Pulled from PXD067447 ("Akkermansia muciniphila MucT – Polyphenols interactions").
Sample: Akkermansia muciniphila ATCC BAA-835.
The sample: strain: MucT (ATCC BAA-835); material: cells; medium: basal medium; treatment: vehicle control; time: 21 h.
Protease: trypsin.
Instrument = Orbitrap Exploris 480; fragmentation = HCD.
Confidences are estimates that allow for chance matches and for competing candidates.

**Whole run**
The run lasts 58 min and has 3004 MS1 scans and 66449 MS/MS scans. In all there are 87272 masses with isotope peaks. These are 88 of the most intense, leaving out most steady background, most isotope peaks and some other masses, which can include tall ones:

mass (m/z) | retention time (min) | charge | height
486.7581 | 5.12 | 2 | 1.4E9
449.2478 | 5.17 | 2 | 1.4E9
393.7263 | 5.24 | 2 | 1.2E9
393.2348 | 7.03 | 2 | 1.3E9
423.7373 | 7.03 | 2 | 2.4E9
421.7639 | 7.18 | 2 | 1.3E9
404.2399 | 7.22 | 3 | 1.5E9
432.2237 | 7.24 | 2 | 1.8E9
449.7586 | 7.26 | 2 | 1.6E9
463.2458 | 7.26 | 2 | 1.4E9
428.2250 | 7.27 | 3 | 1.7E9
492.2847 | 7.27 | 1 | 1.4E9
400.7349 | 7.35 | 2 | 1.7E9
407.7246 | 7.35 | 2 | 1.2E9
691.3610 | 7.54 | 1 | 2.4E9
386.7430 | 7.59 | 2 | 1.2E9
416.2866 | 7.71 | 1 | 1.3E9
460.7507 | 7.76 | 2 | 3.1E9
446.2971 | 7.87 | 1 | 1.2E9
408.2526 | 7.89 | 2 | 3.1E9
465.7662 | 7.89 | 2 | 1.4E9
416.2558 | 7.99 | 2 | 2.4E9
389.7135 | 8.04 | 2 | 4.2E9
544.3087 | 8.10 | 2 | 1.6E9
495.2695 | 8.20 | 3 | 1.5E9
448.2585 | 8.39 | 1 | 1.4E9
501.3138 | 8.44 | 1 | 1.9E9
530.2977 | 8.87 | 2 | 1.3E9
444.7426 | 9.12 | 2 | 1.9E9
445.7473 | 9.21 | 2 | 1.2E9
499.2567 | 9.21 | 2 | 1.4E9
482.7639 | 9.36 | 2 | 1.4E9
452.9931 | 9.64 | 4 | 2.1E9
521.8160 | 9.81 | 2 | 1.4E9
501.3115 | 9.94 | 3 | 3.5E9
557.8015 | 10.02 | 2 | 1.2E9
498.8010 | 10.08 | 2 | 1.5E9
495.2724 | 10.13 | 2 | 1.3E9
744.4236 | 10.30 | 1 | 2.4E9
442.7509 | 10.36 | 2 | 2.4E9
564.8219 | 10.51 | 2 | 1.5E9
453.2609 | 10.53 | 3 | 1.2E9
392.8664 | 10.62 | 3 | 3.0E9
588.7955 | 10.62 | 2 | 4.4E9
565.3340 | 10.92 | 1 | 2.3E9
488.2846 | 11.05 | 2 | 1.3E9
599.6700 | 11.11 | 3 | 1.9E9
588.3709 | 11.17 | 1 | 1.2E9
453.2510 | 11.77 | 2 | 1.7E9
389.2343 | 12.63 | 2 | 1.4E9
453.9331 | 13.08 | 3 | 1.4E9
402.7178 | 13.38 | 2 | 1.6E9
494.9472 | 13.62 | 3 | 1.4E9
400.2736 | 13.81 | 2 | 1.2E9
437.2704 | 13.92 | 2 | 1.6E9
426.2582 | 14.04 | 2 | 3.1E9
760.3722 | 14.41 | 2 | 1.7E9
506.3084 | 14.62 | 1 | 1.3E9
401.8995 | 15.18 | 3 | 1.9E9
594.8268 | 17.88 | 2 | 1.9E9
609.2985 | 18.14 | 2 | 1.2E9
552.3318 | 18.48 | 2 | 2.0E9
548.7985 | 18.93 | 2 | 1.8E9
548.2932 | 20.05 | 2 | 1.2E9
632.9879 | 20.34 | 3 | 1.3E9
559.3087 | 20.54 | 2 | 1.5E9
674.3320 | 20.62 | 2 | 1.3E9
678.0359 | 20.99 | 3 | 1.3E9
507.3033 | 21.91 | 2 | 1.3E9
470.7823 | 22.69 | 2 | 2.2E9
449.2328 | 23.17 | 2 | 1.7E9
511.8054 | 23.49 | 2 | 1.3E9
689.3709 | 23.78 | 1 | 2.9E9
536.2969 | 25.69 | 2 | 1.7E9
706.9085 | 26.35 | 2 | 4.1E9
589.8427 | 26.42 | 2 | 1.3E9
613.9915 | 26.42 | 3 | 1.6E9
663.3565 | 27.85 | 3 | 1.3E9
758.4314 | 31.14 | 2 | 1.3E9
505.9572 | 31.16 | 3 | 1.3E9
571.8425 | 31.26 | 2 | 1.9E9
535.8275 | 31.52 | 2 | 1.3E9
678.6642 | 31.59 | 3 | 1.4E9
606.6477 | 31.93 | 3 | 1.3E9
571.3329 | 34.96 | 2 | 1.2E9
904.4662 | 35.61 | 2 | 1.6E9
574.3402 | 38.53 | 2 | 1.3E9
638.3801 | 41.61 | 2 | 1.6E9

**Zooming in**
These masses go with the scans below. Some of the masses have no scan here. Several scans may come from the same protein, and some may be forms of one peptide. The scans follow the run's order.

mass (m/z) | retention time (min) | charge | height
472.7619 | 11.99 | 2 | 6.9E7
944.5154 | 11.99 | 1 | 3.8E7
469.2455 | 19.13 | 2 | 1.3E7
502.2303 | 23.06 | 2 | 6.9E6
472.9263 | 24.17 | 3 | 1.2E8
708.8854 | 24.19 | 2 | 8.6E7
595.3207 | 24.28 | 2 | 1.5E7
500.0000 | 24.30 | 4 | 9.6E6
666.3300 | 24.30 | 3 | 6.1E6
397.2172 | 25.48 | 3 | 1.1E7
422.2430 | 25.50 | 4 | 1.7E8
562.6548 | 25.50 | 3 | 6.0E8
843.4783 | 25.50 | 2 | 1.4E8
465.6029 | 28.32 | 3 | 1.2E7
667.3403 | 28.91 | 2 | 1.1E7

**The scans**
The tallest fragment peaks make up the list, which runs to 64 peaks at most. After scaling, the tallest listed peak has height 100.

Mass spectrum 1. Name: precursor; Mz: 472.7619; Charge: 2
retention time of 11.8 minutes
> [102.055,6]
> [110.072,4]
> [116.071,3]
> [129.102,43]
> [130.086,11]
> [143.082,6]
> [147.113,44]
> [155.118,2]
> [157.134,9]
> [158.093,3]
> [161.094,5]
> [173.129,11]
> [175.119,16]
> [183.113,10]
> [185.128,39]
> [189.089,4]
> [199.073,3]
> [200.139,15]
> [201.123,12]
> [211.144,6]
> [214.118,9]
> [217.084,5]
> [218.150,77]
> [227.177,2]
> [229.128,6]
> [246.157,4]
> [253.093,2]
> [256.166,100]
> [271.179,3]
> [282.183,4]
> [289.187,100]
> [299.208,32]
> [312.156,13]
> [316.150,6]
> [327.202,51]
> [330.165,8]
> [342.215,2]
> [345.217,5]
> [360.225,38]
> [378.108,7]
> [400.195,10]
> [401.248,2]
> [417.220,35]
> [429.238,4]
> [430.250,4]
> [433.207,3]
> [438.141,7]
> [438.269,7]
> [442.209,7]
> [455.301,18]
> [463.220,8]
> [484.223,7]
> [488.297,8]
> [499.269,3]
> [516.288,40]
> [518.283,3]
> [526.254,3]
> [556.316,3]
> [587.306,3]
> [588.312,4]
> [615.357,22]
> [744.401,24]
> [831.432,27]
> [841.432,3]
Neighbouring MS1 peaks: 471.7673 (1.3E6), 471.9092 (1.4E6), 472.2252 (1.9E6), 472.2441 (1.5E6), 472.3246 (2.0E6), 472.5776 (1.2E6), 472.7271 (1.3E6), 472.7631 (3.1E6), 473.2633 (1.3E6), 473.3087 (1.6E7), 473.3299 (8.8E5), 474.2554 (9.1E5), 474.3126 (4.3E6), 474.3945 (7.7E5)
Fragment matches: 175.119 -> y1, 417.220 -> y4, 516.288 -> y5, 615.357 -> y6, 744.401 -> y7, 831.432 -> y8, 201.123 -> b2, 330.165 -> b3, 429.238 -> b4, 158.093 -> y1-NH3, 400.195 -> y4-NH3, 183.113 -> b2-H2O, 312.156 -> b3-H2O, 173.129 -> a2, 256.166 -> internal VVG, 316.150 -> internal SEV, 327.202 -> internal VVGA, 102.055 -> immonium E
Peptide call: LSEVVGANR (confidence 98%)
Protein: DUF1848 domain-containing protein (Amuc_1315, B2URQ4)

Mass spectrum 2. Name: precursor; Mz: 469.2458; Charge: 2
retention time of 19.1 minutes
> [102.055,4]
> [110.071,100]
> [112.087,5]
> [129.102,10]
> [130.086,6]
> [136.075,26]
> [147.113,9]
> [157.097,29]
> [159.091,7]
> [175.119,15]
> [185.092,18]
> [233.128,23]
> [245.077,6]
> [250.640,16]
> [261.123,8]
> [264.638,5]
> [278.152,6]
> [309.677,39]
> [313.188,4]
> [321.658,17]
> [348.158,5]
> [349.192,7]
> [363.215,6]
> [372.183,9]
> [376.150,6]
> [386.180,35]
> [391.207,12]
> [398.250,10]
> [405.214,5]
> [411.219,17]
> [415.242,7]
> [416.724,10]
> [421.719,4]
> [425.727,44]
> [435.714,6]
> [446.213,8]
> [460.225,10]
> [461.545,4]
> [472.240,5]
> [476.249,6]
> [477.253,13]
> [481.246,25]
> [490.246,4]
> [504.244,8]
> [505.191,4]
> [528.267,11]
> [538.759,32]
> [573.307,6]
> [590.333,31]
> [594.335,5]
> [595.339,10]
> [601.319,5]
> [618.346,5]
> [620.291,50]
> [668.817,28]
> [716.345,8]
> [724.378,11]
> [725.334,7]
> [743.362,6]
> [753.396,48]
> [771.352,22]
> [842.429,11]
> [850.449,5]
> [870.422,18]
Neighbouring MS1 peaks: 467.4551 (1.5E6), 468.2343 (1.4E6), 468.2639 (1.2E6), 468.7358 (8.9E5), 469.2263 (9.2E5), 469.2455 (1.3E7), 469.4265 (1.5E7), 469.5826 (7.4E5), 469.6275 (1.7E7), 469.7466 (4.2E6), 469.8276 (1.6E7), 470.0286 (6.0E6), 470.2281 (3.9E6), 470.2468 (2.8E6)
Fragment matches: 147.113 -> y1, 278.152 -> y2, 349.192 -> y3, 477.253 -> y4, 590.333 -> y5, 753.396 -> y6, 850.449 -> y7, 425.727 -> y7++, 185.092 -> b2, 348.158 -> b3, 129.102 -> y1-H2O, 130.086 -> y1-NH3, 261.123 -> y2-NH3, 460.225 -> y4-NH3, 573.307 -> y5-NH3, 157.097 -> a2, 313.188 -> internal LQA, 405.214 -> internal YLQ, 476.249 -> internal YLQA, 136.075 -> immonium Y
Peptide call: SPYLQAMK (confidence 99%)
Protein: chitinase (Amuc_2164, B2UPU3)
Probable second peptide in the scan: RFSHNEVHPYDEVDWTRR/5 at m/z 469.43, with 175.119 -> y1, 391.207 -> b3, 528.267 -> b4, 618.346 -> y4, 771.352 -> b6, 870.422 -> b7

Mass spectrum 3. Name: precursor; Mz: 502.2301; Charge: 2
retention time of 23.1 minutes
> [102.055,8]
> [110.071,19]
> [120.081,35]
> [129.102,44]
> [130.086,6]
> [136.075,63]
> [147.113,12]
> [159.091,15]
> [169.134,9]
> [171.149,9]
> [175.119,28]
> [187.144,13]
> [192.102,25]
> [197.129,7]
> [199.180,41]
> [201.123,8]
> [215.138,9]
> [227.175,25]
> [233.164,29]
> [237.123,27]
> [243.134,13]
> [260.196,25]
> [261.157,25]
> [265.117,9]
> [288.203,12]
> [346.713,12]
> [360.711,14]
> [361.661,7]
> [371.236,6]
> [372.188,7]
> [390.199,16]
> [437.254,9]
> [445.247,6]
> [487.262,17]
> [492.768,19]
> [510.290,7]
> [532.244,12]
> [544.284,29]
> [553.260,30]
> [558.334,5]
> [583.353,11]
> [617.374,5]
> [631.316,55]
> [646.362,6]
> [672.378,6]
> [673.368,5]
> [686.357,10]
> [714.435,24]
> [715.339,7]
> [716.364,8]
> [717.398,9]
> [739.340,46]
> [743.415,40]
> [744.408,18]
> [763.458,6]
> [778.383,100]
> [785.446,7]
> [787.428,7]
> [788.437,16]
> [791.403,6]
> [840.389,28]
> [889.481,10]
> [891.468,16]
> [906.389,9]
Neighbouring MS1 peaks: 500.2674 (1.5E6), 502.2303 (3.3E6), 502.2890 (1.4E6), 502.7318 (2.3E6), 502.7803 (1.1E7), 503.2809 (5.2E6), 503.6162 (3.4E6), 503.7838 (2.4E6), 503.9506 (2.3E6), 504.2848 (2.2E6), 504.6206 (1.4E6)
Fragment matches: 147.113 -> y1, 261.157 -> y3, 390.199 -> y4, 553.260 -> y5, 739.340 -> y6, 840.389 -> y7, 265.117 -> b2, 129.102 -> y1-H2O, 130.086 -> y1-NH3, 372.188 -> y4-H2O, 361.661 -> y6-NH3++, 237.123 -> a2, 102.055 -> immonium E, 136.075 -> immonium Y, 159.091 -> immonium W
Peptide call: YTWYEGGK (confidence 99%)
Protein: chitinase (Amuc_2164, B2UPU3)
Probable second peptide in the scan: ILFSGPSAGR/2 at m/z 502.78, with 175.119 -> y1, 227.175 -> b2, 487.262 -> y5, 544.284 -> y6, 631.316 -> y7, 778.383 -> y8, 891.468 -> y9

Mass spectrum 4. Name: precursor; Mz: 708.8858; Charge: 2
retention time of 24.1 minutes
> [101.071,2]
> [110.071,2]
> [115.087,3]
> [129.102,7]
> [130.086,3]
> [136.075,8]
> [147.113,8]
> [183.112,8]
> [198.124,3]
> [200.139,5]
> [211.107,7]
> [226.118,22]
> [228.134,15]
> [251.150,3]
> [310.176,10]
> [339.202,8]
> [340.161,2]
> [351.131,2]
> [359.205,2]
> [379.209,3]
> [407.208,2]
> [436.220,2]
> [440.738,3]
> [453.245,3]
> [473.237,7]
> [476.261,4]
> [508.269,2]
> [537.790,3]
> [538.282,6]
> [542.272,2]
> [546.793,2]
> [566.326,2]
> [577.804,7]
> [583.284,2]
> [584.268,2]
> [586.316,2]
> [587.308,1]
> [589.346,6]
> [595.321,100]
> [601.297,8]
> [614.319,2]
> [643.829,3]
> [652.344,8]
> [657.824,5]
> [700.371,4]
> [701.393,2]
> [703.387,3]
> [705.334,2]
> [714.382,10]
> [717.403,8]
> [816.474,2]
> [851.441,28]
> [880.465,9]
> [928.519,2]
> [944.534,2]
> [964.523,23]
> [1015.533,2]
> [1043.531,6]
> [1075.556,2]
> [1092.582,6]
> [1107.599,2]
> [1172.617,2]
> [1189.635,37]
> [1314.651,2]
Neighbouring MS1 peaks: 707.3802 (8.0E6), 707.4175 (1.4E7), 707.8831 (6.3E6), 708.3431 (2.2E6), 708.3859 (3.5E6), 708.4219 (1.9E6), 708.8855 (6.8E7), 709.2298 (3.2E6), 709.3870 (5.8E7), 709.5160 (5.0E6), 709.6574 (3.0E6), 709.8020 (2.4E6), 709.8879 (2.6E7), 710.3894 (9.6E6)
Fragment matches: 147.113 -> y1, 310.176 -> y2, 473.237 -> y3, 601.297 -> y4, 714.382 -> y5, 851.441 -> y6, 964.523 -> y7, 1092.582 -> y8, 546.793 -> y8++, 1189.635 -> y9, 595.321 -> y9++, 652.344 -> y10++, 228.134 -> b2, 453.245 -> b4, 566.326 -> b5, 703.387 -> b6, 816.474 -> b7, 944.534 -> b8, 1107.599 -> b9, 129.102 -> y1-H2O, 130.086 -> y1-NH3, 583.284 -> y4-H2O, 584.268 -> y4-NH3, 1075.556 -> y8-NH3, 538.282 -> y8-NH3++, 1172.617 -> y9-NH3, 643.829 -> y10-NH3++, 211.107 -> b2-NH3, 436.220 -> b4-NH3, 200.139 -> a2, 700.371 -> precursor-NH3++, 198.124 -> internal PQ-CO, 226.118 -> internal PQ, 251.150 -> internal IH, 339.202 -> internal PQI, 340.161 -> internal NPQ, 379.209 -> internal QIH, 476.261 -> internal PQIH, 542.272 -> internal HLQY, 589.346 -> internal PQIHL, 717.403 -> internal PQIHLQ, 101.071 -> immonium Q, 110.071 -> immonium H, 136.075 -> immonium Y
Peptide call: LNPQIHLQYYK (confidence 99%)
Protein: Small ribosomal subunit protein bS6 (rpsF, B2UL25)

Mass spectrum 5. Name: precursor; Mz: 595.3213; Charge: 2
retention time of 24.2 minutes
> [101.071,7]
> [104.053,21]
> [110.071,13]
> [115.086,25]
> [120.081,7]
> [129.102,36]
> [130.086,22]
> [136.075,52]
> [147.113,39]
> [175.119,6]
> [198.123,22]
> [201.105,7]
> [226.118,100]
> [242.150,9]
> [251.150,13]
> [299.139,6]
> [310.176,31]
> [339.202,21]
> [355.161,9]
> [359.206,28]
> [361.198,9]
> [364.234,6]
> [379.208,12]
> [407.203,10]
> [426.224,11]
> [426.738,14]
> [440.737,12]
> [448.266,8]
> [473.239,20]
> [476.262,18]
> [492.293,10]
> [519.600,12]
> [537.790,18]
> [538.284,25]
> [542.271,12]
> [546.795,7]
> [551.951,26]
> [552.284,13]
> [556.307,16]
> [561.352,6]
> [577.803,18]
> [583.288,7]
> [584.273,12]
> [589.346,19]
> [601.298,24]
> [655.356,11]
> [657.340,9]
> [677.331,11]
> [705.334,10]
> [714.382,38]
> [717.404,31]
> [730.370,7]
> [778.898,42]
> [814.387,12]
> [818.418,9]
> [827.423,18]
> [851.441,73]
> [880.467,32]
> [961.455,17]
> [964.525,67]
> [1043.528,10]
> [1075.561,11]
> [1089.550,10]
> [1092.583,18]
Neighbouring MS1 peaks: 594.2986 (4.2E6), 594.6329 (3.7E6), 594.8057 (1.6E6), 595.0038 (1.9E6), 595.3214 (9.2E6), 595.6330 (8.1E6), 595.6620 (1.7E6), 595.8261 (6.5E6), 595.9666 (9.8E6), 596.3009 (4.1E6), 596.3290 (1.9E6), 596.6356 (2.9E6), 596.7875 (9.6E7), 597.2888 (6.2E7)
Compared with scan 4, the neutral mass is about 227.13 Da lighter. Recurring here: that scan's y2, y3, y4, y5, y6, y7, y8 and y8++. Shifted by that mass: that scan's b4 to 226.118 (b2 here), b5 to 339.202 (b3 here), b6 to 476.262 (b4 here), b7 to 589.346 (b5 here), b8 to 717.404 (b6 here).
Fragment matches: 147.113 -> y1, 310.176 -> y2, 473.239 -> y3, 601.298 -> y4, 714.382 -> y5, 851.441 -> y6, 426.224 -> y6++, 964.525 -> y7, 1092.583 -> y8, 546.795 -> y8++, 226.118 -> b2, 339.202 -> b3, 476.262 -> b4, 589.346 -> b5, 717.404 -> b6, 359.206 -> b6++, 880.467 -> b7, 440.737 -> b7++, 1043.528 -> b8, 129.102 -> y1-H2O, 130.086 -> y1-NH3, 583.288 -> y4-H2O, 584.273 -> y4-NH3, 1075.561 -> y8-NH3, 538.284 -> y8-NH3++, 198.123 -> a2, 448.266 -> a4, 561.352 -> a5, 242.150 -> internal QI, 251.150 -> internal IH, 364.234 -> internal IHL, 379.208 -> internal QIH, 492.293 -> internal QIHL, 542.271 -> internal HLQY, 101.071 -> immonium Q, 110.071 -> immonium H, 136.075 -> immonium Y
Peptide call: PQIHLQYYK (confidence 99%)
Protein: Small ribosomal subunit protein bS6 (rpsF, B2UL25)

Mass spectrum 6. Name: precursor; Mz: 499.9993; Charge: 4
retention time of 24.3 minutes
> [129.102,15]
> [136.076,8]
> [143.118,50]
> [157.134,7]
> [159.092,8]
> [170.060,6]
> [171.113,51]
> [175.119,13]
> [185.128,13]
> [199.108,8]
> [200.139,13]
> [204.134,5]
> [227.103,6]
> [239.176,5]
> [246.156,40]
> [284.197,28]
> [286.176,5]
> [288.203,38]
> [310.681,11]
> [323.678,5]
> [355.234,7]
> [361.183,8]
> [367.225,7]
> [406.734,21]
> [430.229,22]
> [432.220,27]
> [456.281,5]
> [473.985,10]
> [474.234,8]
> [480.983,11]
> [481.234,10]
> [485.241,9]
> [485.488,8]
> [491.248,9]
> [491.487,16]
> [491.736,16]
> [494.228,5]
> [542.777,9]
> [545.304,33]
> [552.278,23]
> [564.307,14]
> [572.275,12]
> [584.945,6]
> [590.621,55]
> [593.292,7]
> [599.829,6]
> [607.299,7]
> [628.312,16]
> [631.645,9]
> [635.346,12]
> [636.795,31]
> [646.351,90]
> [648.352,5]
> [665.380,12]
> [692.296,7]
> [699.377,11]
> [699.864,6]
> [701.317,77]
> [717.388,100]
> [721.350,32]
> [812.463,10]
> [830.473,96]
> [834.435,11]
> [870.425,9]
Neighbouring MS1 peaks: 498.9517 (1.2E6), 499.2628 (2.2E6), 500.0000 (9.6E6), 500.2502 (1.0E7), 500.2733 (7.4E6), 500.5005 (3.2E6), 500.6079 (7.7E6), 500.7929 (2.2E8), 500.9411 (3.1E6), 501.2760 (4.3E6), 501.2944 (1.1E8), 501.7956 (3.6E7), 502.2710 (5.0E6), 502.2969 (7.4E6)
Fragment matches: 175.119 -> y1, 246.156 -> y2, 542.777 -> y8++, 607.299 -> y9++, 721.350 -> y11++, 481.234 -> y11+++, 552.278 -> y13+++, 590.621 -> y14+++, 628.312 -> y15+++, 200.139 -> a2, 159.092 -> immonium W
Peptide call: NLDGRIDEMRVWHEAR (confidence 99%)
Protein: chitinase (Amuc_2164, B2UPU3)
Probable second peptide in the scan: AVLATLADAR/2 at m/z 500.79, with 171.113 -> b2, 284.197 -> b3, 355.234 -> b4, 361.183 -> y3, 432.220 -> y4, 456.281 -> b5, 545.304 -> y5, 646.351 -> y6, 717.388 -> y7, 830.473 -> y8

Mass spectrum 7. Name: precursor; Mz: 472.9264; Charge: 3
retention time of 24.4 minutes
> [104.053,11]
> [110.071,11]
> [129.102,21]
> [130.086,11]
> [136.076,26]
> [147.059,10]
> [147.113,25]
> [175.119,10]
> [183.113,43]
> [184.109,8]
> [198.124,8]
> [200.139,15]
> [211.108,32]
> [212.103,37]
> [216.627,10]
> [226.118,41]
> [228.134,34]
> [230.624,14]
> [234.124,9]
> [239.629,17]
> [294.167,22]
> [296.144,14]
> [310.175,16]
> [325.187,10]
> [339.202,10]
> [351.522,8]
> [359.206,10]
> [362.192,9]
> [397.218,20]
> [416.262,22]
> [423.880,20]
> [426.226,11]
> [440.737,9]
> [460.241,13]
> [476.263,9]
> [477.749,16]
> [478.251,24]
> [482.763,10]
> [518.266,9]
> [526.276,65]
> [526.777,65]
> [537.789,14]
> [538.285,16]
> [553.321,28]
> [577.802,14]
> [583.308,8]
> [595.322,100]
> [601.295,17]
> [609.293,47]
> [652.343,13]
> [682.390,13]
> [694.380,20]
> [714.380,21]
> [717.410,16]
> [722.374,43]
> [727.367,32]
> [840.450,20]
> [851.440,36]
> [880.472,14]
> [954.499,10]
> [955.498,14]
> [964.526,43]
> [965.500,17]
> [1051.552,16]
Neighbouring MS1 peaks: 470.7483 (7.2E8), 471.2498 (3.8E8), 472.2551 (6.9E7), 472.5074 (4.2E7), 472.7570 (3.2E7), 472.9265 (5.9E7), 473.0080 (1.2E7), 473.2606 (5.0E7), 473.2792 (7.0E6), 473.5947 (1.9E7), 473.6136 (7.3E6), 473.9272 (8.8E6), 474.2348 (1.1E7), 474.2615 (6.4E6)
Same neutral mass as scan 4, in a different charge state and at about the same time. Recurring here: that scan's y1, y2, y4, y5, y6, y7, y9++ and y10++.
Fragment matches: 147.113 -> y1, 310.175 -> y2, 601.295 -> y4, 714.380 -> y5, 851.440 -> y6, 426.226 -> y6++, 964.526 -> y7, 482.763 -> y7++, 595.322 -> y9++, 397.218 -> y9+++, 652.343 -> y10++, 228.134 -> b2, 325.187 -> b3, 129.102 -> y1-H2O, 130.086 -> y1-NH3, 538.285 -> y8-NH3++, 211.108 -> b2-NH3, 200.139 -> a2, 339.202 -> internal PQI, 476.263 -> internal PQIH, 110.071 -> immonium H, 136.076 -> immonium Y
Peptide call: LNPQIHLQYYK (confidence 99%)
Protein: Small ribosomal subunit protein bS6 (rpsF, B2UL25)

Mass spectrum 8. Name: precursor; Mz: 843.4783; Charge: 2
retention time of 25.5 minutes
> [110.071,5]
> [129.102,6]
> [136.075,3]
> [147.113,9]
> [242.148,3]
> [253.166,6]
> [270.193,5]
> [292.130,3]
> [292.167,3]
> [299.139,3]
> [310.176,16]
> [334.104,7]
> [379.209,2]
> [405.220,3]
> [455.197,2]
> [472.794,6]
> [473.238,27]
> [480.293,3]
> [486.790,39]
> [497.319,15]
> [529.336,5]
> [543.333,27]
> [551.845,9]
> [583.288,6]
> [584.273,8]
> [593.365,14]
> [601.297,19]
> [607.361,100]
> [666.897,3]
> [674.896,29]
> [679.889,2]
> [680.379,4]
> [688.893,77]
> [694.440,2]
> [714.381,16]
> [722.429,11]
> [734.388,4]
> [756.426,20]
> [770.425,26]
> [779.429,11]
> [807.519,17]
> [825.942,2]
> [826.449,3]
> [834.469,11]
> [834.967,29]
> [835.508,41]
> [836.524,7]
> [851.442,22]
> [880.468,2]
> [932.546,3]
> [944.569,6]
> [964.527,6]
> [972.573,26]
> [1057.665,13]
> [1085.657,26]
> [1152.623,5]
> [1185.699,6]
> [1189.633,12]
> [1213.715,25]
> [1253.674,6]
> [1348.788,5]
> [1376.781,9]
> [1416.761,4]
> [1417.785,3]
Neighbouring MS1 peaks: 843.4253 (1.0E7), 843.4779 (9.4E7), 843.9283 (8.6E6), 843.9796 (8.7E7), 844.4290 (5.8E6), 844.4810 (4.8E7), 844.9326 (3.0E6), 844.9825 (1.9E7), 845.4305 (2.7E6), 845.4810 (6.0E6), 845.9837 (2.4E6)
Compared with scan 7, the neutral mass is about 269.18 Da heavier. Recurring here: that scan's y1, y2, y4, y5, y6 and y7. Shifted by that mass: that scan's b2 to 497.319 (b4 here).
Fragment matches: 147.113 -> y1, 310.176 -> y2, 473.238 -> y3, 601.297 -> y4, 714.381 -> y5, 851.442 -> y6, 964.527 -> y7, 1189.633 -> y9, 1416.761 -> y11, 270.193 -> b2, 497.319 -> b4, 722.429 -> b6, 835.508 -> b7, 972.573 -> b8, 486.790 -> b8++, 1085.657 -> b9, 543.333 -> b9++, 1213.715 -> b10, 607.361 -> b10++, 1376.781 -> b11, 688.893 -> b11++, 770.425 -> b12++, 129.102 -> y1-H2O, 292.167 -> y2-H2O, 583.288 -> y4-H2O, 584.273 -> y4-NH3, 253.166 -> b2-NH3, 480.293 -> b4-NH3, 679.889 -> b11-H2O++, 680.379 -> b11-NH3++, 694.440 -> a6, 807.519 -> a7, 1057.665 -> a9, 1348.788 -> a11, 834.469 -> precursor-H2O++, 834.967 -> precursor-NH3++, 242.148 -> internal QI, 292.130 -> internal QY, 379.209 -> internal QIH, 110.071 -> immonium H, 136.075 -> immonium Y
Peptide call: LRLNPQIHLQYYK (confidence 99%)
Protein: Small ribosomal subunit protein bS6 (rpsF, B2UL25)

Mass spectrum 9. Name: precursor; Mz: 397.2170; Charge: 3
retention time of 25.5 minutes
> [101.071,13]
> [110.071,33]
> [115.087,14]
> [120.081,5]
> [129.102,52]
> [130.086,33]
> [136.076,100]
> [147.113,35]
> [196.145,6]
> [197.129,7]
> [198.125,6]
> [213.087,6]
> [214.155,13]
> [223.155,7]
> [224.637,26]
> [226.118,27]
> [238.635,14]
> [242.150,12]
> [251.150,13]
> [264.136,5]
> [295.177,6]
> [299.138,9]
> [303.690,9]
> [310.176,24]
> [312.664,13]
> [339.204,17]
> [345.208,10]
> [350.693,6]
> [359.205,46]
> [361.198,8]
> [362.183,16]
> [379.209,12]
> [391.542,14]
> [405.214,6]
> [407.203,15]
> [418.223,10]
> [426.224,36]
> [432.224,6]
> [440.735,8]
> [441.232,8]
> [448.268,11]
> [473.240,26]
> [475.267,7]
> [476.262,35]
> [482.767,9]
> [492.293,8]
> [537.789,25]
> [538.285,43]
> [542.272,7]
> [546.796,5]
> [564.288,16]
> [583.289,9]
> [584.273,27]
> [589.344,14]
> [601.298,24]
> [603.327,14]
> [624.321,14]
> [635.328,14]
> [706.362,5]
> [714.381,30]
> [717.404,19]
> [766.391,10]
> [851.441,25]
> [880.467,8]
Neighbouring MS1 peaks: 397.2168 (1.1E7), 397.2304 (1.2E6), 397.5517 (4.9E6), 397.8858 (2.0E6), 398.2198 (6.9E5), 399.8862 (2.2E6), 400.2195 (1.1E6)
The same neutral mass as scan 5, at another charge. The peaks in common include that scan's y1, y2, y3, y4, y5, y6, y6++ and y8++.
Fragment matches: 147.113 -> y1, 310.176 -> y2, 473.240 -> y3, 601.298 -> y4, 714.381 -> y5, 851.441 -> y6, 426.224 -> y6++, 482.767 -> y7++, 546.796 -> y8++, 226.118 -> b2, 339.204 -> b3, 476.262 -> b4, 238.635 -> b4++, 589.344 -> b5, 295.177 -> b5++, 717.404 -> b6, 359.205 -> b6++, 880.467 -> b7, 440.735 -> b7++, 129.102 -> y1-H2O, 130.086 -> y1-NH3, 583.289 -> y4-H2O, 584.273 -> y4-NH3, 538.285 -> y8-NH3++, 350.693 -> b6-NH3++, 432.224 -> b7-NH3++, 198.125 -> a2, 448.268 -> a4, 391.542 -> precursor-NH3+++, 214.155 -> internal QI-CO, 223.155 -> internal IH-CO, 242.150 -> internal QI, 251.150 -> internal IH, 379.209 -> internal QIH, 405.214 -> internal LQY, 492.293 -> internal QIHL, 542.272 -> internal HLQY, 101.071 -> immonium Q, 110.071 -> immonium H, 136.076 -> immonium Y
Peptide call: PQIHLQYYK (confidence 99%)
Protein: Small ribosomal subunit protein bS6 (rpsF, B2UL25)

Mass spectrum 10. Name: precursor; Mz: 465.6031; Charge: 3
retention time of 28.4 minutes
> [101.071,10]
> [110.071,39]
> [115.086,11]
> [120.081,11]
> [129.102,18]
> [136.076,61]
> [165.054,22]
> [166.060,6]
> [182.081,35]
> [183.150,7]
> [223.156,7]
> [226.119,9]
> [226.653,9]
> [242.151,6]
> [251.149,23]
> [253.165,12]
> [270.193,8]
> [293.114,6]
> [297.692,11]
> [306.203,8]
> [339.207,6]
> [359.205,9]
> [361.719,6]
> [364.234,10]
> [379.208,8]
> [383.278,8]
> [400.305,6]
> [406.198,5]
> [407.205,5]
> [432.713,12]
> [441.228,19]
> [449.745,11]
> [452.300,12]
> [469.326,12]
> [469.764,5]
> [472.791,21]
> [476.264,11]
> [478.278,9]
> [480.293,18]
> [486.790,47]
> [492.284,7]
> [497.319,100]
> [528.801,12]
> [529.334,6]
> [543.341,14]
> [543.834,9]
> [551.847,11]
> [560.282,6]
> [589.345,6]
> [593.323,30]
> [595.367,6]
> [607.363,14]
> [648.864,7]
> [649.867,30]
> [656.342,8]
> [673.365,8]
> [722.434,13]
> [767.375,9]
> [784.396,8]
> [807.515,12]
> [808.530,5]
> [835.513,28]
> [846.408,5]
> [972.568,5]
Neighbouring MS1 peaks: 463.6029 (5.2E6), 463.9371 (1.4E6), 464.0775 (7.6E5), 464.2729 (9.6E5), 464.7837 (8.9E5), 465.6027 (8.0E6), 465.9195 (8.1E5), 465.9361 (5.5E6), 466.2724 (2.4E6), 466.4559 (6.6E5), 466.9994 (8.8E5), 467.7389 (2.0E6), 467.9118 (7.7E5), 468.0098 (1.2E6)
Against scan 8, this peptide measures about 291.15 Da lighter. Recurring here: that scan's b2, b4, b6, b7, b8, b8++, b9++ and b10++. Moved by the same mass: scan 8's y3 to 182.081 (y1 here), y6 to 560.282 (y4 here), y7 to 673.365 (y5 here).
Fragment matches: 182.081 -> y1, 560.282 -> y4, 673.365 -> y5, 449.745 -> y7++, 270.193 -> b2, 383.278 -> b3, 497.319 -> b4, 297.692 -> b5++, 722.434 -> b6, 361.719 -> b6++, 835.513 -> b7, 972.568 -> b8, 486.790 -> b8++, 543.341 -> b9++, 607.363 -> b10++, 293.114 -> y2-NH3, 406.198 -> y3-NH3, 656.342 -> y5-NH3, 784.396 -> y6-NH3, 441.228 -> y7-NH3++, 253.165 -> b2-NH3, 480.293 -> b4-NH3, 478.278 -> b8-NH3++, 469.326 -> a4, 807.515 -> a7, 223.156 -> internal IH-CO, 226.119 -> internal PQ, 242.151 -> internal QI, 251.149 -> internal IH, 364.234 -> internal IHL, 379.208 -> internal QIH, 476.264 -> internal PQIH, 589.345 -> internal PQIHL, 101.071 -> immonium Q, 110.071 -> immonium H, 136.076 -> immonium Y
Peptide call: LRLNPQIHLQY (confidence 99%)
Protein: Small ribosomal subunit protein bS6 (rpsF, B2UL25)

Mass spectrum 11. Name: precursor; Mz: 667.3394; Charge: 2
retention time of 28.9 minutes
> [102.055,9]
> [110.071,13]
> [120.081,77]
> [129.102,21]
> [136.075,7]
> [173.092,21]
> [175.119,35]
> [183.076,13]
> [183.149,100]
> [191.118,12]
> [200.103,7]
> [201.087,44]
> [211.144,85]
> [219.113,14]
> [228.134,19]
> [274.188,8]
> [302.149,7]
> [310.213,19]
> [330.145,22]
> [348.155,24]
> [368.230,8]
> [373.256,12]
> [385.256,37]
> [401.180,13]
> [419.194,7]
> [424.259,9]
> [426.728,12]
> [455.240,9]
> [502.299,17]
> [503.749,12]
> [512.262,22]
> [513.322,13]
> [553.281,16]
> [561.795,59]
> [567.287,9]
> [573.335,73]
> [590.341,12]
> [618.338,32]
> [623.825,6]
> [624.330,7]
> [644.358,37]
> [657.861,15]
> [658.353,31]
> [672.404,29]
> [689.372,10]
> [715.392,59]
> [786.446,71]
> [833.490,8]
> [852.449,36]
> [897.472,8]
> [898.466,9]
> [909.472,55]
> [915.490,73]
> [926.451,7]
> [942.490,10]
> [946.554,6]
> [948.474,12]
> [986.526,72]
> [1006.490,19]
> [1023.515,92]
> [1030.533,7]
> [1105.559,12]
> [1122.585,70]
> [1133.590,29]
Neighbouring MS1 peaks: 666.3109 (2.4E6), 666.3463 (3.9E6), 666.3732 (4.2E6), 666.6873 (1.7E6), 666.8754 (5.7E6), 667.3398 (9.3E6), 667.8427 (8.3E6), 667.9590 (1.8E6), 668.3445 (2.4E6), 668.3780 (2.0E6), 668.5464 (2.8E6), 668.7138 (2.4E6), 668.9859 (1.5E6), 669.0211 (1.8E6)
Fragment matches: 175.119 -> y1, 274.188 -> y2, 373.256 -> y3, 502.299 -> y4, 573.335 -> y5, 672.404 -> y6, 786.446 -> y7, 915.490 -> y8, 986.526 -> y9, 1133.590 -> y10, 201.087 -> b2, 348.155 -> b3, 419.194 -> b4, 897.472 -> y8-H2O, 898.466 -> y8-NH3, 183.076 -> b2-H2O, 330.145 -> b3-H2O, 401.180 -> b4-H2O, 102.055 -> a1, 173.092 -> a2, 120.081 -> immonium F
Peptide call: EAFAENVAEVVR (confidence 99%)
Protein: chitinase (Amuc_2164, B2UPU3)

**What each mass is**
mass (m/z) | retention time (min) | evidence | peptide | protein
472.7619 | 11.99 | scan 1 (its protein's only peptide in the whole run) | LSEVVGANR | DUF1848 domain-containing protein (B2URQ4) (rests on one peptide)
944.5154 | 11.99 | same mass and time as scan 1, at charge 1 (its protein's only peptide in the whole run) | LSEVVGANR | DUF1848 domain-containing protein (B2URQ4) (rests on one peptide)
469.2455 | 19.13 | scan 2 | SPYLQAMK | chitinase (B2UPU3)
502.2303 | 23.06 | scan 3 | YTWYEGGK | chitinase (B2UPU3)
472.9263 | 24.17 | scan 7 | LNPQIHLQYYK | rpsF
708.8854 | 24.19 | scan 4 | LNPQIHLQYYK | rpsF
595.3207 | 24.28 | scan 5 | PQIHLQYYK | rpsF
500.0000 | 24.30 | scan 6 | NLDGRIDEMRVWHEAR | chitinase (B2UPU3)
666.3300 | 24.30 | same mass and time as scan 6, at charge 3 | NLDGRIDEMRVWHEAR | chitinase (B2UPU3)
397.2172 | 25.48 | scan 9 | PQIHLQYYK | rpsF
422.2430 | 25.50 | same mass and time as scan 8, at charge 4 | LRLNPQIHLQYYK | rpsF
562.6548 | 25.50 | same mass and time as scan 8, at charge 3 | LRLNPQIHLQYYK | rpsF
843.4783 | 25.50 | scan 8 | LRLNPQIHLQYYK | rpsF
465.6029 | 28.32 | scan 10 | LRLNPQIHLQY | rpsF
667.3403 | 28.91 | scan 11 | EAFAENVAEVVR | chitinase (B2UPU3)

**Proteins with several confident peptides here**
- Scans 2, 3, 6 and 11: 4 peptides of chitinase (Amuc_2164, B2UPU3). These scans cover residues 113-120, 395-402, 698-713 and 787-798 of its 1233 residues.
- Scans 4, 5, 7, 8, 9 and 10: 4 peptides of Small ribosomal subunit protein bS6 (rpsF, B2UL25). These scans cover residues 79-91 of its 94 residues.